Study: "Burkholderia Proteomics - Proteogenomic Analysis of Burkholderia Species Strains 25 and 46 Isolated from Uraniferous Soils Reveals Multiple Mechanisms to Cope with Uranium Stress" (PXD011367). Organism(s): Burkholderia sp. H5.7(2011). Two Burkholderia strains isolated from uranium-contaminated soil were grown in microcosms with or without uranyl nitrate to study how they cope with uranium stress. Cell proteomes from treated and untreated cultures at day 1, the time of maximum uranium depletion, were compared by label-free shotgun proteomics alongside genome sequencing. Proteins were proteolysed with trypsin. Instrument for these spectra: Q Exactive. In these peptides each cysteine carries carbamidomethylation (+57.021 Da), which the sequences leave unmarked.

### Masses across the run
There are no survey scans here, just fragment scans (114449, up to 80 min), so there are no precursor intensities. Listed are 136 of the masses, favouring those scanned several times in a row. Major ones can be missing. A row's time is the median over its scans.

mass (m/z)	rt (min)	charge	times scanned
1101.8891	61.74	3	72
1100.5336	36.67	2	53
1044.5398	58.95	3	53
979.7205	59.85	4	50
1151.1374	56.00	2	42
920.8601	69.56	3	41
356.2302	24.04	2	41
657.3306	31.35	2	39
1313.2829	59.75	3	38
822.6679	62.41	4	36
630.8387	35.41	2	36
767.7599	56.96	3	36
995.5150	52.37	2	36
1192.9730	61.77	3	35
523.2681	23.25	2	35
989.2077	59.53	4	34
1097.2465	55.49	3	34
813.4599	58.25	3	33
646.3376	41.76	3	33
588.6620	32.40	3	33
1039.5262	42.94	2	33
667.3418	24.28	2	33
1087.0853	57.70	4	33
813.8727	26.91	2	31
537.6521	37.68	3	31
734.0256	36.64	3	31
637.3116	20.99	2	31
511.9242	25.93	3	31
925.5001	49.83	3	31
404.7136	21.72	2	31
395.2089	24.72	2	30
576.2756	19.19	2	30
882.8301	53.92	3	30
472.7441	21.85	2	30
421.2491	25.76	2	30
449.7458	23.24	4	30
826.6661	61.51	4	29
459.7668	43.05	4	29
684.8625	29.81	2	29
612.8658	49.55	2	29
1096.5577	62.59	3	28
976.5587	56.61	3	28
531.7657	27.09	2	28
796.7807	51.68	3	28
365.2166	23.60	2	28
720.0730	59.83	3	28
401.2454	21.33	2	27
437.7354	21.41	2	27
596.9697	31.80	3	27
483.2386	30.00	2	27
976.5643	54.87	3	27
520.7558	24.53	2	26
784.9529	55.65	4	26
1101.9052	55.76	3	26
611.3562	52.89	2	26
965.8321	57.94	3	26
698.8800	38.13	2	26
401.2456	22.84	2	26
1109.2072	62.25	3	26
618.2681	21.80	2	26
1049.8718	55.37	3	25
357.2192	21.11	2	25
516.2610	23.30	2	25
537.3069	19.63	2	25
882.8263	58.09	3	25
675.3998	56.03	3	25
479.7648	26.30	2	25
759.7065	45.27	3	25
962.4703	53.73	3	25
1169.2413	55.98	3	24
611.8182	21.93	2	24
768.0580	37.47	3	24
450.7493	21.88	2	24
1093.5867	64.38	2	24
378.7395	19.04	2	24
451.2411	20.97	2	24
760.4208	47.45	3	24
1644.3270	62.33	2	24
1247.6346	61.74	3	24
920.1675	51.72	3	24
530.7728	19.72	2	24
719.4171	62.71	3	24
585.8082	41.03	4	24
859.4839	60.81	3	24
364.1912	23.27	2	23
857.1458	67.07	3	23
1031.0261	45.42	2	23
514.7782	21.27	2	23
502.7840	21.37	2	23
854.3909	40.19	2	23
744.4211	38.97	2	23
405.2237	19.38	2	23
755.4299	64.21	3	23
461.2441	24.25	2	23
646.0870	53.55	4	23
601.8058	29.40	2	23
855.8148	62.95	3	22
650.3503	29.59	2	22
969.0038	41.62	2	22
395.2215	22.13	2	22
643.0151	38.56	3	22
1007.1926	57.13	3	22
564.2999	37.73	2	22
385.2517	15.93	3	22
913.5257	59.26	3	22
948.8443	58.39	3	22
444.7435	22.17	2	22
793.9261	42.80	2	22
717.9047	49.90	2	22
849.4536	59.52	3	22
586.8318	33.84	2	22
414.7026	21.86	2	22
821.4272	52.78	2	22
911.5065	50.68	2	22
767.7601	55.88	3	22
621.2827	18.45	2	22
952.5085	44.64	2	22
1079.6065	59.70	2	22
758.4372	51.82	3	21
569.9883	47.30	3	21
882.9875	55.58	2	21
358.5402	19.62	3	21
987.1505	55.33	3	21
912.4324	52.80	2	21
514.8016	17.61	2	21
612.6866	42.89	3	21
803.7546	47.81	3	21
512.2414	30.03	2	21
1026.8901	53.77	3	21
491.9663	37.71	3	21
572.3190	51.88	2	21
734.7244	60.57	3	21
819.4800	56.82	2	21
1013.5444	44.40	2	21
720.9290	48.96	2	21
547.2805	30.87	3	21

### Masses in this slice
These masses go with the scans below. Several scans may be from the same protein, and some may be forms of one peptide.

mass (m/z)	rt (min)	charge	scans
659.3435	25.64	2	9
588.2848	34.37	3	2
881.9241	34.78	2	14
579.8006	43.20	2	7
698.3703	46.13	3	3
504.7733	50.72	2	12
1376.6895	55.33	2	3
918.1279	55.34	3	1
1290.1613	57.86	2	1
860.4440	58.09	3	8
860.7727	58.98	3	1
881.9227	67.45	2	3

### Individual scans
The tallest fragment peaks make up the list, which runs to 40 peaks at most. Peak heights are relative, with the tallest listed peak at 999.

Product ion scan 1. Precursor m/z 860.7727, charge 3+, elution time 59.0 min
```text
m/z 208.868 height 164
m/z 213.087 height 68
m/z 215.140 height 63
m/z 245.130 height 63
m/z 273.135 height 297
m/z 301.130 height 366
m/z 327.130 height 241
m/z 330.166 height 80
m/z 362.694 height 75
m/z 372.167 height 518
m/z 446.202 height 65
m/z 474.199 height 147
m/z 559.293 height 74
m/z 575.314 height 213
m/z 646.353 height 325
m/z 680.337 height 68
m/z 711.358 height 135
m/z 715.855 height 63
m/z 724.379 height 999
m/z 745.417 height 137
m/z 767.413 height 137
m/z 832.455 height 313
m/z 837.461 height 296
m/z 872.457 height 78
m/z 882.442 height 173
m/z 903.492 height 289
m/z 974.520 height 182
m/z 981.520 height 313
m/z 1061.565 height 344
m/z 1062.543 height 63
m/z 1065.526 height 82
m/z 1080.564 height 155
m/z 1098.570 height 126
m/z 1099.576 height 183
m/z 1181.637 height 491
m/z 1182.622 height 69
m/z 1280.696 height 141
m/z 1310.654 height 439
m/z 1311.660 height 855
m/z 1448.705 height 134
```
First choice: NWAIGLN[Deamidated]GTTLQPDNFLPFFGTR
Estimated confidence: 70%
Close rivals: NWAIGLNGTTLQPDNFLPFFGTR isolated at M+1 (10%); NWAIGLNGTTLQ[Deamidated]PDNFLPFFGTR (5%)
Protein: Uncharacterized protein (WS90_26100, A0A104A7F0, Burkholderia cepacia)
Matched peaks, taking the likeliest candidate: y6 at 724.379 | b3 at 372.167 | y11 at 1310.654 | b2 at 301.130 | a2 at 273.135 | y7 at 837.461 | internal PDN at 327.130 | y9-H2O at 1080.564 | internal PDNF at 474.199 | y9 at 1098.570 | y6++ at 362.694

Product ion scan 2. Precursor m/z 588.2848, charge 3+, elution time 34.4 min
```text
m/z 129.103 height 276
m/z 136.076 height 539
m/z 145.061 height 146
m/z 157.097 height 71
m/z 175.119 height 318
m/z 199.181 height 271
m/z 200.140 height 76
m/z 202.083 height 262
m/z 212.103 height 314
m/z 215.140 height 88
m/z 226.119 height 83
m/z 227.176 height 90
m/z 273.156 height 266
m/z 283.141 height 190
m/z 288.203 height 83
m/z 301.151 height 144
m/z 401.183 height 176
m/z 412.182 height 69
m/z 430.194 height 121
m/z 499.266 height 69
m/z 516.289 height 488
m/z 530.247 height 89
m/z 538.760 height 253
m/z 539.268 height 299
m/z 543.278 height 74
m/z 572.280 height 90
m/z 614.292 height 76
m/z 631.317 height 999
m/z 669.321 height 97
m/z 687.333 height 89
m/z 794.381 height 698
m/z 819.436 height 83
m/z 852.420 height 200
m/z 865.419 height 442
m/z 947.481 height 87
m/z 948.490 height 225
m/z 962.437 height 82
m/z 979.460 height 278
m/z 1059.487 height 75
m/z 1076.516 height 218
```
First choice: SGGVELGSPNAYDNNIR
Estimated confidence: 99%
Close rivals: n/a
Protein: Uncharacterized protein (WS90_26100, A0A104A7F0, Burkholderia cepacia)
Matched peaks: y5 at 631.317 | y6 at 794.381 | immonium Y at 136.076 | y4 at 516.289 | y7 at 865.419 | y1 at 175.119 | internal PN at 212.103 | y8 at 979.460 | internal GV-CO at 129.103 | a4 at 273.156 | b3 at 202.083 | y9++ at 538.760 | y9 at 1076.516 | b4-H2O at 283.141 | b2 at 145.061 | b4 at 301.151 | b5 at 430.194 | b8-H2O at 669.321 | b8 at 687.333 | y9-NH3++ at 530.247 | y2 at 288.203 | y8-NH3 at 962.437 | y5-NH3 at 614.292 | y9-NH3 at 1059.487 | b6 at 543.278 | internal GV at 157.097 | b5-H2O at 412.182 | y4-NH3 at 499.266

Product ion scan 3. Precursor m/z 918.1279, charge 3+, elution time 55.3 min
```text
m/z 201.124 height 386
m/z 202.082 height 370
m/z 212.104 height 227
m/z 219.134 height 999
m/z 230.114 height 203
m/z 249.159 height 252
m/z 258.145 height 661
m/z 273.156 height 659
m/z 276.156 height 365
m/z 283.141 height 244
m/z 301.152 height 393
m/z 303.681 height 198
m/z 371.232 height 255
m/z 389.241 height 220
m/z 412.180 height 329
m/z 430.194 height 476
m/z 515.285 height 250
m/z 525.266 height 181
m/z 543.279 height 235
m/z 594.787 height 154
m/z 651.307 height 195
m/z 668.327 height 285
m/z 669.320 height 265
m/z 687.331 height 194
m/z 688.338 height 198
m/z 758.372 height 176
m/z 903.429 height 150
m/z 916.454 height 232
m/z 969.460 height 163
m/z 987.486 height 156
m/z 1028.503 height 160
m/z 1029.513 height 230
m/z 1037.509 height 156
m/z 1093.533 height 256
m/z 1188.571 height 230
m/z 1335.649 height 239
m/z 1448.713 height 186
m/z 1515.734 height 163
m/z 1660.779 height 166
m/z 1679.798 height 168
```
Against scan 2, the neutral mass is about 989.53 Da heavier. The peaks in common include scan 2's b3, b4, b5, b6 and b8.
First choice: SGGVELGSPNAYDNNIRNLTQYLGSL
Estimated confidence: 90%
Close rivals: n/a
Protein: Uncharacterized protein (WS90_26100, A0A104A7F0, Burkholderia cepacia)
Matched peaks: y2 at 219.134 | y3-H2O at 258.145 | a4 at 273.156 | b5 at 430.194 | b4 at 301.152 | y2-H2O at 201.124 | b3 at 202.082 | y3 at 276.156 | b5-H2O at 412.180 | b8-H2O at 669.320 | y4-H2O at 371.232 | a6 at 515.285 | b4-H2O at 283.141 | b6 at 543.279 | internal PN at 212.104 | y4 at 389.241 | internal TQ at 230.114 | b8 at 687.331 | b6-H2O at 525.266 | b11 at 969.460

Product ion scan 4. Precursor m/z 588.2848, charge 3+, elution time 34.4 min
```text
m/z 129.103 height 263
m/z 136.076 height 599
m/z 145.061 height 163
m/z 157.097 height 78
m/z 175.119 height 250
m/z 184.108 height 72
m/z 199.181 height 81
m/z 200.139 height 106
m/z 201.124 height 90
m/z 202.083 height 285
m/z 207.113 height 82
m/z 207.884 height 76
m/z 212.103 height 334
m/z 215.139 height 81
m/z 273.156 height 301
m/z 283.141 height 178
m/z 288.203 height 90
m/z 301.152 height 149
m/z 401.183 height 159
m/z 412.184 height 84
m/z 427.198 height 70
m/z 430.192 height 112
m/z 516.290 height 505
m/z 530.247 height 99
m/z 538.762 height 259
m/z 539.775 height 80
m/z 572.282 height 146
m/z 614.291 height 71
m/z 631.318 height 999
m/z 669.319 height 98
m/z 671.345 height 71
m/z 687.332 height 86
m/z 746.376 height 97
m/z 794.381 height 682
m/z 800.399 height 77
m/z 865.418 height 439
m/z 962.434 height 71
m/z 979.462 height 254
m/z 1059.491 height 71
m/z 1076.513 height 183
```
The same precursor as scan 2 and at about the same time. Shared peaks include scan 2's y2, y4, y5, y6, y7, y8, y9 and y9++.
First choice: SGGVELGSPNAYDNNIR
Estimated confidence: 99%
Close rivals: n/a
Protein: Uncharacterized protein (WS90_26100, A0A104A7F0, Burkholderia cepacia)
Matched peaks: y5 at 631.318 | y6 at 794.381 | immonium Y at 136.076 | y4 at 516.290 | y7 at 865.418 | internal PN at 212.103 | a4 at 273.156 | b3 at 202.083 | internal GV-CO at 129.103 | y9++ at 538.762 | y8 at 979.462 | y1 at 175.119 | y9 at 1076.513 | b4-H2O at 283.141 | b2 at 145.061 | b4 at 301.152 | b5 at 430.192 | y9-NH3++ at 530.247 | b8-H2O at 669.319 | y2 at 288.203 | b8 at 687.332 | b5-H2O at 412.184 | internal GV at 157.097 | internal PN-CO at 184.108 | y5-NH3 at 614.291 | y9-NH3 at 1059.491 | y8-NH3 at 962.434

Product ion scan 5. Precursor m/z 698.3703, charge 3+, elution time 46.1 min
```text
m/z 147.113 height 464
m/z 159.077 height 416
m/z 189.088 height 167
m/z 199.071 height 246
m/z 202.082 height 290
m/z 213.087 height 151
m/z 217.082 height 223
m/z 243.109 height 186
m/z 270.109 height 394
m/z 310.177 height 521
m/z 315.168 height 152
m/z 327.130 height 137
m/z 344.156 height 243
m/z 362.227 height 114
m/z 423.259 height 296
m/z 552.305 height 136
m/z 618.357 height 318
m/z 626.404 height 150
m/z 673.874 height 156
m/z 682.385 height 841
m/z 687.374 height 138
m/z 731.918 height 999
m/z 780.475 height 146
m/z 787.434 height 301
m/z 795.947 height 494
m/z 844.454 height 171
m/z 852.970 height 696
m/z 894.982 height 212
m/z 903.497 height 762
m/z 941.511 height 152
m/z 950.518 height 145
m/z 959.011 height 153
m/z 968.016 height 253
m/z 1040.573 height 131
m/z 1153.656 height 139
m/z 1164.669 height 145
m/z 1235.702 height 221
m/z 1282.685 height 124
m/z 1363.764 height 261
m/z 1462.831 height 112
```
First choice: ASETNQVQATIRELELYK
Estimated confidence: 99%
Close rivals: n/a
Protein: Uncharacterized protein (WS90_26100, A0A104A7F0, Burkholderia cepacia)
Matched peaks: y12++ at 731.918 | y11++ at 682.385 | y15++ at 903.497 | y14++ at 852.970 | y2 at 310.177 | y13++ at 795.947 | y1 at 147.113 | b2 at 159.077 | b3-H2O at 270.109 | y10++ at 618.357 | y13-NH3++ at 787.434 | y3 at 423.259 | y11 at 1363.764 | y16++ at 968.016 | internal SE-H2O at 199.071 | internal TNQ at 344.156 | internal SE at 217.082 | y10 at 1235.702 | y15-NH3++ at 894.982 | internal NQ at 243.109 | y14-NH3++ at 844.454 | internal SE-CO at 189.088 | y11-NH3++ at 673.874 | y16-H2O++ at 959.011 | y9 at 1164.669 | y4 at 552.305 | y12 at 1462.831

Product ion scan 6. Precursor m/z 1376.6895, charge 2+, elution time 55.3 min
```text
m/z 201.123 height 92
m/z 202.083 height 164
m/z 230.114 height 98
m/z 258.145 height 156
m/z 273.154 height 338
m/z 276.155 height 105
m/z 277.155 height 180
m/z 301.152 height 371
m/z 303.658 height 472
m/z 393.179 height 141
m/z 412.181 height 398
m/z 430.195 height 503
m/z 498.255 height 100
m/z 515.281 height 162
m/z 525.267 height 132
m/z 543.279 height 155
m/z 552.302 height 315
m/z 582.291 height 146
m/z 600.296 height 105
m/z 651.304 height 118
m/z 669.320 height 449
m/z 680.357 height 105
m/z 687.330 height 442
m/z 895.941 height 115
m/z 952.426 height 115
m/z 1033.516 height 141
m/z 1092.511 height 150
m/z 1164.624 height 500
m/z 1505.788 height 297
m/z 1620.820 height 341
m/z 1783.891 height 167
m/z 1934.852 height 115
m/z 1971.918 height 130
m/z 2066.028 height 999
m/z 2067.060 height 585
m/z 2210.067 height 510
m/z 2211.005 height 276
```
The same neutral mass as scan 3, at another charge and at about the same time. Shared peaks include that scan's b3, b4, b5, b6, b8 and y3.
First choice: SGGVELGSPNAYDNNIRNLTQYLGSL
Estimated confidence: 99%
Close rivals: n/a
Protein: Uncharacterized protein (WS90_26100, A0A104A7F0, Burkholderia cepacia)
Matched peaks: y18 at 2066.028 | y20 at 2210.067 | b5 at 430.195 | y10 at 1164.624 | b8-H2O at 669.320 | b8 at 687.330 | b5-H2O at 412.181 | b4 at 301.152 | y14 at 1620.820 | a4 at 273.154 | y5 at 552.302 | y13 at 1505.788 | internal YL at 277.155 | y15 at 1783.891 | b3 at 202.083 | a6 at 515.281 | y3-H2O at 258.145 | b6 at 543.279 | b21-NH3++ at 1092.511 | b7-H2O at 582.291 | y18++ at 1033.516 | internal TQY at 393.179 | b6-H2O at 525.267 | b19 at 1971.918 | b11-NH3 at 952.426 | b7 at 600.296 | y3 at 276.155 | y6 at 680.357 | internal TQ at 230.114 | y2-H2O at 201.123

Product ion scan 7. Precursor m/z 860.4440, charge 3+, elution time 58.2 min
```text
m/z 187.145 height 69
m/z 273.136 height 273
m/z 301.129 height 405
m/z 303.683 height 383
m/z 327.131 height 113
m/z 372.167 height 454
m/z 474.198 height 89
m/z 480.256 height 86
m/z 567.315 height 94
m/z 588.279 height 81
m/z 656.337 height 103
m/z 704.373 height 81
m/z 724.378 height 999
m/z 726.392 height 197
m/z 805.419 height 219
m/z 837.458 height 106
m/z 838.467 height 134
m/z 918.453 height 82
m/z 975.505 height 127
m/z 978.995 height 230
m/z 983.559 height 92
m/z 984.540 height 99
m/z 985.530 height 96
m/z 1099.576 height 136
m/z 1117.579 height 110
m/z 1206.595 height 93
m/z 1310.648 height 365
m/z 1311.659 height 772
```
First choice: NWAIGLNGTTLQPDNFLPFFGTR
Estimated confidence: 90%
Close rivals: n/a
Protein: Uncharacterized protein (WS90_26100, A0A104A7F0, Burkholderia cepacia)
Matched peaks: y6 at 724.378 | b3 at 372.167 | b2 at 301.129 | y11 at 1310.648 | a2 at 273.136 | internal PDN at 327.131 | y7 at 837.458 | y8 at 984.540 | internal PDNF at 474.198 | y4 at 480.256

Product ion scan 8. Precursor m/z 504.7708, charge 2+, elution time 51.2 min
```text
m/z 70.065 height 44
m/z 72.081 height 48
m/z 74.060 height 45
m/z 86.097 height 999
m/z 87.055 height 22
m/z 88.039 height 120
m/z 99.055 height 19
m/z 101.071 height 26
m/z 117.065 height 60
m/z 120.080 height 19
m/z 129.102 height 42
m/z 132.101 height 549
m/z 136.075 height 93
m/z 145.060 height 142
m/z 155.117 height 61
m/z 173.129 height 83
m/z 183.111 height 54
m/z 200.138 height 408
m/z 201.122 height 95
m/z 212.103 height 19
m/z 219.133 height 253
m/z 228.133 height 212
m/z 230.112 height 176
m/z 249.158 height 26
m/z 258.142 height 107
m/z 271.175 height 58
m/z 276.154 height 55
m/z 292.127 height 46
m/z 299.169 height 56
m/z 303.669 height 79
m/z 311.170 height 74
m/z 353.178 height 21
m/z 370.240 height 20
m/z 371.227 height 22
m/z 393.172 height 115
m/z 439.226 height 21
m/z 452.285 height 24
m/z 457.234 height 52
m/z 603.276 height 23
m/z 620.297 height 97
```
First choice: NLTQYLGSL
Estimated confidence: 99%
Close rivals: n/a
Protein: Uncharacterized protein (WS90_26100, A0A104A7F0, Burkholderia cepacia)
Matched peaks: immonium L/I at 86.097 | y1 at 132.101 | a2 at 200.138 | y2 at 219.133 | b2 at 228.133 | internal TQ at 230.112 | internal GS at 145.060 | internal TQY at 393.172 | y3-H2O at 258.142 | b5 at 620.297 | y2-H2O at 201.122 | immonium Y at 136.075 | b3-H2O at 311.170 | internal GS-CO at 117.065 | y3 at 276.154 | b4 at 457.234 | internal QY at 292.127 | immonium T at 74.060 | immonium Q at 101.071 | b5-NH3 at 603.276 | a1 at 87.055 | y4-H2O at 371.227 | b4-H2O at 439.226 | internal TQ-H2O at 212.103

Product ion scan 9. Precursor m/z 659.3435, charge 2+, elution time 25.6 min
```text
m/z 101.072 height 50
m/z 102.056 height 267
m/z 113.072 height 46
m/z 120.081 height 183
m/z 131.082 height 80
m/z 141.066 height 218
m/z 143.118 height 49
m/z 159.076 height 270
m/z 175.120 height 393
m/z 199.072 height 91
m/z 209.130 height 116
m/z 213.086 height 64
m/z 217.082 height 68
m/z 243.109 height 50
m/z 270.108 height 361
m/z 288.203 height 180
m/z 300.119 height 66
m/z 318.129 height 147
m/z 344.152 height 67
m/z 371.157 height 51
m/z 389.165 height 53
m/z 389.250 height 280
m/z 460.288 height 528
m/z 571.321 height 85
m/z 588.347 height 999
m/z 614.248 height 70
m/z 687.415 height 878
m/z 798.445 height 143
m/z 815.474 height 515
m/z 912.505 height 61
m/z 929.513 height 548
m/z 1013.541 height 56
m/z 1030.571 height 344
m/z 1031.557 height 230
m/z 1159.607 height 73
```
Compared with scan 5, the neutral mass is about 775.42 Da lighter. Recurring here: scan 5's b2. Moved by the same mass: that scan's y9 to 389.250 (y3 here), y10 to 460.288 (y4 here), y11 to 588.347 (y5 here), y12 to 687.415 (y6 here).
First choice: ASETNQVQATIR
Estimated confidence: 99%
Close rivals: n/a
Protein: Uncharacterized protein (WS90_26100, A0A104A7F0, Burkholderia cepacia)
Matched peaks: y5 at 588.347 | y6 at 687.415 | y8 at 929.513 | y4 at 460.288 | y7 at 815.474 | y1 at 175.120 | b3-H2O at 270.108 | y9 at 1030.571 | y3 at 389.250 | b2 at 159.076 | immonium E at 102.056 | b2-H2O at 141.066 | y2 at 288.203 | internal SET at 318.129 | y7-NH3 at 798.445 | internal SE-H2O at 199.072 | y5-NH3 at 571.321 | a2 at 131.082 | y10 at 1159.607 | b6-NH3 at 614.248 | internal SE at 217.082 | internal SET-H2O at 300.119 | y9-NH3 at 1013.541 | b4 at 389.165 | b4-H2O at 371.157 | internal NQ at 243.109 | immonium Q at 101.072

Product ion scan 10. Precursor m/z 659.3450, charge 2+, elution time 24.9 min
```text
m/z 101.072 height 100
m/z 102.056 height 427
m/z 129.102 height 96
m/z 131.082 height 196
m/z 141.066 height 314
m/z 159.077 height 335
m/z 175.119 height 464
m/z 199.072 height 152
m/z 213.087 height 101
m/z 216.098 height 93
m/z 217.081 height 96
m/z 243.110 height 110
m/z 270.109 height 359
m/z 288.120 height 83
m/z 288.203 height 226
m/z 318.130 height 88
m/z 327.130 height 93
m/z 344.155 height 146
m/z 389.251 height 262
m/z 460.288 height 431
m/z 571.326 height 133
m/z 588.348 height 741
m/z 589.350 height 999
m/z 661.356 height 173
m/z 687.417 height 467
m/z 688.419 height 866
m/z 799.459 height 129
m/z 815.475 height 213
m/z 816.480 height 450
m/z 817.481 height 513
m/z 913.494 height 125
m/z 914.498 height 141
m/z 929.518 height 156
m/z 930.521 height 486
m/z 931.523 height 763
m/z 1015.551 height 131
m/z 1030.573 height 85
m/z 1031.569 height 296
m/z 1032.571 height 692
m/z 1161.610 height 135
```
The same precursor as scan 9. The peaks in common include scan 9's y2, y3, y4, y5, y6, y7, y8 and y9.
First choice: ASETNQVQATIR
Estimated confidence: 99%
Close rivals: n/a
Protein: Uncharacterized protein (WS90_26100, A0A104A7F0, Burkholderia cepacia)
Matched peaks: y5 at 588.348 | y6 at 687.417 | y1 at 175.119 | y4 at 460.288 | immonium E at 102.056 | b3-H2O at 270.109 | b2 at 159.077 | b2-H2O at 141.066 | y3 at 389.251 | y2 at 288.203 | y7 at 815.475 | a2 at 131.082 | y8 at 929.518 | internal TNQ at 344.155 | y5-NH3 at 571.326 | immonium Q at 101.072 | internal SET at 318.130 | y9 at 1030.573 | b3 at 288.120

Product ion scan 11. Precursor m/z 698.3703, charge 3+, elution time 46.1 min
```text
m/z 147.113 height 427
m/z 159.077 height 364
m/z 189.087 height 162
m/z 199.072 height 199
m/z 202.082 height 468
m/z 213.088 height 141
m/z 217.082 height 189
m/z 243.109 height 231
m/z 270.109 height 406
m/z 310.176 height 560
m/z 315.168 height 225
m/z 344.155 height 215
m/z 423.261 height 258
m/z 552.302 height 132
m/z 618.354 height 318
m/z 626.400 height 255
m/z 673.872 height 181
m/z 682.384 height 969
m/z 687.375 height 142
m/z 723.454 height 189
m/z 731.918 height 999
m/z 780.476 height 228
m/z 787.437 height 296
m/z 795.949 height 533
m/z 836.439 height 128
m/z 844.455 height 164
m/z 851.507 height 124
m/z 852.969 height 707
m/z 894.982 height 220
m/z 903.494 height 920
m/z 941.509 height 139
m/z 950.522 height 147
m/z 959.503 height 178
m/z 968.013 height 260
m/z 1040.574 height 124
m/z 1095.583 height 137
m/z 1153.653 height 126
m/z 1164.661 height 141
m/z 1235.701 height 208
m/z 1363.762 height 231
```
The same precursor as scan 5 and at about the same time. Recurring here: that scan's y10++, y11, y11++, y12++, y13++, y14++, y15++ and y16++.
First choice: ASETNQVQATIRELELYK
Estimated confidence: 99%
Close rivals: n/a
Protein: Uncharacterized protein (WS90_26100, A0A104A7F0, Burkholderia cepacia)
Matched peaks: y12++ at 731.918 | y11++ at 682.384 | y15++ at 903.494 | y14++ at 852.969 | y2 at 310.176 | y13++ at 795.949 | y1 at 147.113 | b3-H2O at 270.109 | b2 at 159.077 | y10++ at 618.354 | y13-NH3++ at 787.437 | y16++ at 968.013 | y3 at 423.261 | y11 at 1363.762 | internal NQ at 243.109 | y15-NH3++ at 894.982 | internal TNQ at 344.155 | y10 at 1235.701 | internal SE-H2O at 199.072 | internal SE at 217.082 | y11-NH3++ at 673.872 | y16-NH3++ at 959.503 | y14-NH3++ at 844.455 | internal SE-CO at 189.087 | y9 at 1164.661 | y4 at 552.302

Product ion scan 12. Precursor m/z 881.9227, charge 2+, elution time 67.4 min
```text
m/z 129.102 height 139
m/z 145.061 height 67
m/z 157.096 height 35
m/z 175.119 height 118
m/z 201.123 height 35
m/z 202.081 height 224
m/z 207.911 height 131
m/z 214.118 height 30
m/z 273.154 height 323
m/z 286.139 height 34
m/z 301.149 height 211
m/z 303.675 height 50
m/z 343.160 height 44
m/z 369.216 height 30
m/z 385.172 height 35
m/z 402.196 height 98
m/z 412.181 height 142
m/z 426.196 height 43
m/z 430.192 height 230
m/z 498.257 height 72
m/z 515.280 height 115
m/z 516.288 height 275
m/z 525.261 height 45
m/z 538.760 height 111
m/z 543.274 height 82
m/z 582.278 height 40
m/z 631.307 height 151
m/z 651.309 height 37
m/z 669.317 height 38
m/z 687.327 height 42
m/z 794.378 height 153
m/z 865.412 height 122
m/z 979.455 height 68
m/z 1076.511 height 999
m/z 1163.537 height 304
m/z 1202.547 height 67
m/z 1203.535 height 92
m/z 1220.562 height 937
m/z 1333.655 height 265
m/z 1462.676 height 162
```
The same neutral mass as scan 2, in a different charge state, but 33 min later. The peaks in common include scan 2's y1, y4, y5, y6, y7, y8, y9 and y9++.
First choice: SGGVELGSPNAYDNNIR
Estimated confidence: 99%
Close rivals: n/a
Protein: Uncharacterized protein (WS90_26100, A0A104A7F0, Burkholderia cepacia)
Matched peaks: y9 at 1076.511 | y11 at 1220.562 | a4 at 273.154 | y10 at 1163.537 | y4 at 516.288 | y12 at 1333.655 | b5 at 430.192 | b3 at 202.081 | b4 at 301.149 | y13 at 1462.676 | y6 at 794.378 | y5 at 631.307 | b5-H2O at 412.181 | internal GV-CO at 129.102 | y7 at 865.412 | y1 at 175.119 | a6 at 515.280 | y9++ at 538.760 | a5 at 402.196 | y11-NH3 at 1203.535 | b6 at 543.274 | y8 at 979.455 | y11-H2O at 1202.547 | b2 at 145.061 | b6-H2O at 525.261 | internal GGVE at 343.160 | b8 at 687.327 | y10++ at 582.278 | b8-H2O at 669.317 | internal GV at 157.096 | internal GVE at 286.139 | internal GGV at 214.118

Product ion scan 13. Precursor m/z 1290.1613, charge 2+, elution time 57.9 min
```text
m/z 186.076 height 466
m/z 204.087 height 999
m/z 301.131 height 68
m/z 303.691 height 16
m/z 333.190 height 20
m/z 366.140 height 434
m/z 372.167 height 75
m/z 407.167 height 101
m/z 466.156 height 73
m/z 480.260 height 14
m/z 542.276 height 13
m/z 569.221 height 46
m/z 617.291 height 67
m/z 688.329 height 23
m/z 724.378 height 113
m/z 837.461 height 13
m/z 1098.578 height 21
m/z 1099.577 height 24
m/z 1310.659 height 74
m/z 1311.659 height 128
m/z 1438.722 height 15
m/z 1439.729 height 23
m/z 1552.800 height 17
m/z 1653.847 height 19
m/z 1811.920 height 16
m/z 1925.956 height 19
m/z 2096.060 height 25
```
The same neutral mass as scan 7, in a different charge state and at about the same time. Recurring here: scan 7's b2, b3, y4, y6, y7 and y11.
First choice: NWAIGLNGTTLQPDNFLPFFGTR
Estimated confidence: 90%
Close rivals: n/a
Protein: Uncharacterized protein (WS90_26100, A0A104A7F0, Burkholderia cepacia)
Matched peaks: y6 at 724.378 | b3 at 372.167 | y11 at 1310.659 | b2 at 301.131 | y9 13C at 1099.577 | y12 13C at 1439.729 | y9 at 1098.578 | y3 at 333.190 | y12 at 1438.722 | y4 at 480.260 | b5 at 542.276 | y7 at 837.461

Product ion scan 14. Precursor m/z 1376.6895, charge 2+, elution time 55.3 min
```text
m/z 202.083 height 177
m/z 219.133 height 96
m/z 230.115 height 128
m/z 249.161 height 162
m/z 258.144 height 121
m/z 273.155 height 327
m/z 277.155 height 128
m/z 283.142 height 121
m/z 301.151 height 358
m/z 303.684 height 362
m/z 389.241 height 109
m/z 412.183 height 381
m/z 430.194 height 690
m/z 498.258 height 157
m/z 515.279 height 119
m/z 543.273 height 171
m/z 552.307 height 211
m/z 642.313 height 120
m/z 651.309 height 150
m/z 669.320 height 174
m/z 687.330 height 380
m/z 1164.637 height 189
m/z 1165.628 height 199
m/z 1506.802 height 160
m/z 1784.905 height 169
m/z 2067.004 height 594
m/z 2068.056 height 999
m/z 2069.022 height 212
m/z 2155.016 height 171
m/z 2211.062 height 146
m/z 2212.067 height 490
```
The same precursor as scan 6 and at about the same time. The peaks in common include scan 6's b3, b4, b5, b6, b8, y5 and y10.
First choice: SGGVELGSPNAYDNNIRNLTQYLGSL
Estimated confidence: 90%
Close rivals: n/a
Protein: Uncharacterized protein (WS90_26100, A0A104A7F0, Burkholderia cepacia)
Matched peaks: b5 at 430.194 | b5-H2O at 412.183 | b8 at 687.330 | b4 at 301.151 | a4 at 273.155 | y5 at 552.307 | y10 at 1164.637 | b3 at 202.083 | b8-H2O at 669.320 | b6 at 543.273 | y3-H2O at 258.144 | b4-H2O at 283.142 | a6 at 515.279 | y4 at 389.241 | y2 at 219.133

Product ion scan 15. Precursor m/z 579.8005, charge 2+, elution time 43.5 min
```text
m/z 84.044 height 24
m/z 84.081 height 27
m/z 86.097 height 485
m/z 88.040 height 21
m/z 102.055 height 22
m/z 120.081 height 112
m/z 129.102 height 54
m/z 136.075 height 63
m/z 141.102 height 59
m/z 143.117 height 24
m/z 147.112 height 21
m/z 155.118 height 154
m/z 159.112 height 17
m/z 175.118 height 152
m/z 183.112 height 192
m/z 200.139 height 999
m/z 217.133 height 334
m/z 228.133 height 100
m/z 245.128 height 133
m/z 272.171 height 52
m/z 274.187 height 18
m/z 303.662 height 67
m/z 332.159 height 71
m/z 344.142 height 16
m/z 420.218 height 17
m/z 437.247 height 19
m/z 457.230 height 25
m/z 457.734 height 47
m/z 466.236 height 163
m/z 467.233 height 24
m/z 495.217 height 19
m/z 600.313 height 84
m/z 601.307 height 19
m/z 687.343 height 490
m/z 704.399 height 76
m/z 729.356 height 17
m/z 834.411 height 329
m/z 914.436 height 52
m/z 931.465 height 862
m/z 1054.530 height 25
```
First choice: NLPFSYYVR
Estimated confidence: 99%
Close rivals: n/a
Protein: Uncharacterized protein (WS90_26100, A0A104A7F0, Burkholderia cepacia)
Matched peaks: a2 at 200.139 | y7 at 931.465 | y5 at 687.343 | immonium L/I at 86.097 | internal PF-CO at 217.133 | y6 at 834.411 | y7++ at 466.236 | y1 at 175.118 | internal PF at 245.128 | immonium F at 120.081 | b2 at 228.133 | y4 at 600.313 | internal PFS at 332.159 | immonium Y at 136.075 | y7-NH3 at 914.436 | y7-H2O++ at 457.230 | y3 at 437.247 | y2 at 274.187 | y3-NH3 at 420.218

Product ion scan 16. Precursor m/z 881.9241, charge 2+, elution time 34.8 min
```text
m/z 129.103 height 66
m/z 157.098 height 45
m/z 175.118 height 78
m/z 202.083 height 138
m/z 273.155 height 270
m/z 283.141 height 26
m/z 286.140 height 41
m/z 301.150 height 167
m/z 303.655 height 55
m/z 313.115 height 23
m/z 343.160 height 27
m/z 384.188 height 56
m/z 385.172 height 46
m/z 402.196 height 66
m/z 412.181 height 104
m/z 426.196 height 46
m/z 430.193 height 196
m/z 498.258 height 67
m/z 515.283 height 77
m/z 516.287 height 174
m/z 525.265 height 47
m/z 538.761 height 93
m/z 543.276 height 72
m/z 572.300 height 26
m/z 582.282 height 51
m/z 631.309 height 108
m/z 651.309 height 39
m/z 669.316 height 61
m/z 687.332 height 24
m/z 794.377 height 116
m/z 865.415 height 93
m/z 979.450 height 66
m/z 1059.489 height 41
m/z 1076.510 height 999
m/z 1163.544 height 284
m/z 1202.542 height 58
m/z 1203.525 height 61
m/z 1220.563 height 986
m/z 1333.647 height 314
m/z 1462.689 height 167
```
Same neutral mass as scan 2, in a different charge state and at about the same time. Shared peaks include scan 2's y1, y4, y5, y6, y7, y8, y9 and y9++.
First choice: SGGVELGSPNAYDNNIR
Estimated confidence: 99%
Close rivals: n/a
Protein: Uncharacterized protein (WS90_26100, A0A104A7F0, Burkholderia cepacia)
Matched peaks: y9 at 1076.510 | y11 at 1220.563 | y12 at 1333.647 | y10 at 1163.544 | a4 at 273.155 | b5 at 430.193 | y4 at 516.287 | y13 at 1462.689 | b4 at 301.150 | b3 at 202.083 | y6 at 794.377 | y5 at 631.309 | b5-H2O at 412.181 | y7 at 865.415 | y9++ at 538.761 | y1 at 175.118 | a6 at 515.283 | b6 at 543.276 | a5 at 402.196 | y8 at 979.450 | internal GV-CO at 129.103 | b8-H2O at 669.316 | y11-H2O at 1202.542 | b6-H2O at 525.265 | internal GV at 157.098 | internal GVE at 286.140 | y9-NH3 at 1059.489 | internal GGVE at 343.160 | b4-H2O at 283.141 | b8 at 687.332

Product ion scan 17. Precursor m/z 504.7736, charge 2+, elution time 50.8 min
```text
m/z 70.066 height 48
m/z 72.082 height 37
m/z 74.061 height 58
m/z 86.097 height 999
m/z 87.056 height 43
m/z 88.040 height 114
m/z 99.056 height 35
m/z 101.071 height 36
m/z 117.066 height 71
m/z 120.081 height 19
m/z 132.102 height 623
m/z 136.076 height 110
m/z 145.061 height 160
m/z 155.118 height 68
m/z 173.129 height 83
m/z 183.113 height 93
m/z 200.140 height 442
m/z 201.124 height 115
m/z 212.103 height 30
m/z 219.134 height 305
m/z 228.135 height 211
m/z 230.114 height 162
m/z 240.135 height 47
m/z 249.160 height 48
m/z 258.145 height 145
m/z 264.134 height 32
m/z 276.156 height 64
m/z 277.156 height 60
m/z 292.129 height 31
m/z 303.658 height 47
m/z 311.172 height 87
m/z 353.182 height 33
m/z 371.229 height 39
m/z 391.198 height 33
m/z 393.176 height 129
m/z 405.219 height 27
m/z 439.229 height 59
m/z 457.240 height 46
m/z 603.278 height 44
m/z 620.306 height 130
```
The same precursor as scan 8 and at about the same time. The peaks in common include scan 8's b2, b4, b5, y1, y2 and y3.
First choice: NLTQYLGSL
Estimated confidence: 99%
Close rivals: n/a
Protein: Uncharacterized protein (WS90_26100, A0A104A7F0, Burkholderia cepacia)
Matched peaks: immonium L/I at 86.097 | y1 at 132.102 | a2 at 200.140 | y2 at 219.134 | b2 at 228.135 | internal TQ at 230.114 | internal GS at 145.061 | y3-H2O at 258.145 | b5 at 620.306 | internal TQY at 393.176 | y2-H2O at 201.124 | immonium Y at 136.076 | b3-H2O at 311.172 | internal GS-CO at 117.066 | y3 at 276.156 | internal YL at 277.156 | b4-H2O at 439.229 | immonium T at 74.061 | internal YL-CO at 249.160 | b4 at 457.240 | b5-NH3 at 603.278 | a1 at 87.056 | y4-H2O at 371.229 | immonium Q at 101.071 | internal QY-CO at 264.134 | internal QY at 292.129 | internal TQ-H2O at 212.103

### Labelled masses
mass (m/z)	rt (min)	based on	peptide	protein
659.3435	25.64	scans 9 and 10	ASETNQVQATIR	Uncharacterized protein (A0A104A7F0)
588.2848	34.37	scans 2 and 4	SGGVELGSPNAYDNNIR	Uncharacterized protein (A0A104A7F0)
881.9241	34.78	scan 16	SGGVELGSPNAYDNNIR	Uncharacterized protein (A0A104A7F0)
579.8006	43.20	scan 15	NLPFSYYVR	Uncharacterized protein (A0A104A7F0)
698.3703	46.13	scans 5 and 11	ASETNQVQATIRELELYK	Uncharacterized protein (A0A104A7F0)
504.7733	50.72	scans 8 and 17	NLTQYLGSL	Uncharacterized protein (A0A104A7F0)
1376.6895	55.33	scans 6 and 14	SGGVELGSPNAYDNNIRNLTQYLGSL	Uncharacterized protein (A0A104A7F0)
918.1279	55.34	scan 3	SGGVELGSPNAYDNNIRNLTQYLGSL	Uncharacterized protein (A0A104A7F0)
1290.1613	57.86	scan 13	NWAIGLNGTTLQPDNFLPFFGTR	Uncharacterized protein (A0A104A7F0)
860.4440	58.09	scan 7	NWAIGLNGTTLQPDNFLPFFGTR	Uncharacterized protein (A0A104A7F0)
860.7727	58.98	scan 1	NWAIGLN[Deamidated]GTTLQPDNFLPFFGTR (modification uncertain)	Uncharacterized protein (A0A104A7F0)
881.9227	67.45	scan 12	SGGVELGSPNAYDNNIR	Uncharacterized protein (A0A104A7F0)

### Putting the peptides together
- Scans 1, 2, 3, 4, 5, 6, 7, 8, 9, 10, 11, 12, 13, 14, 15, 16 and 17: 7 peptides of Uncharacterized protein (WS90_26100, A0A104A7F0, Burkholderia cepacia). These scans cover residues 54-62, 90-107, 110-132 and 142-167 of its 167 residues.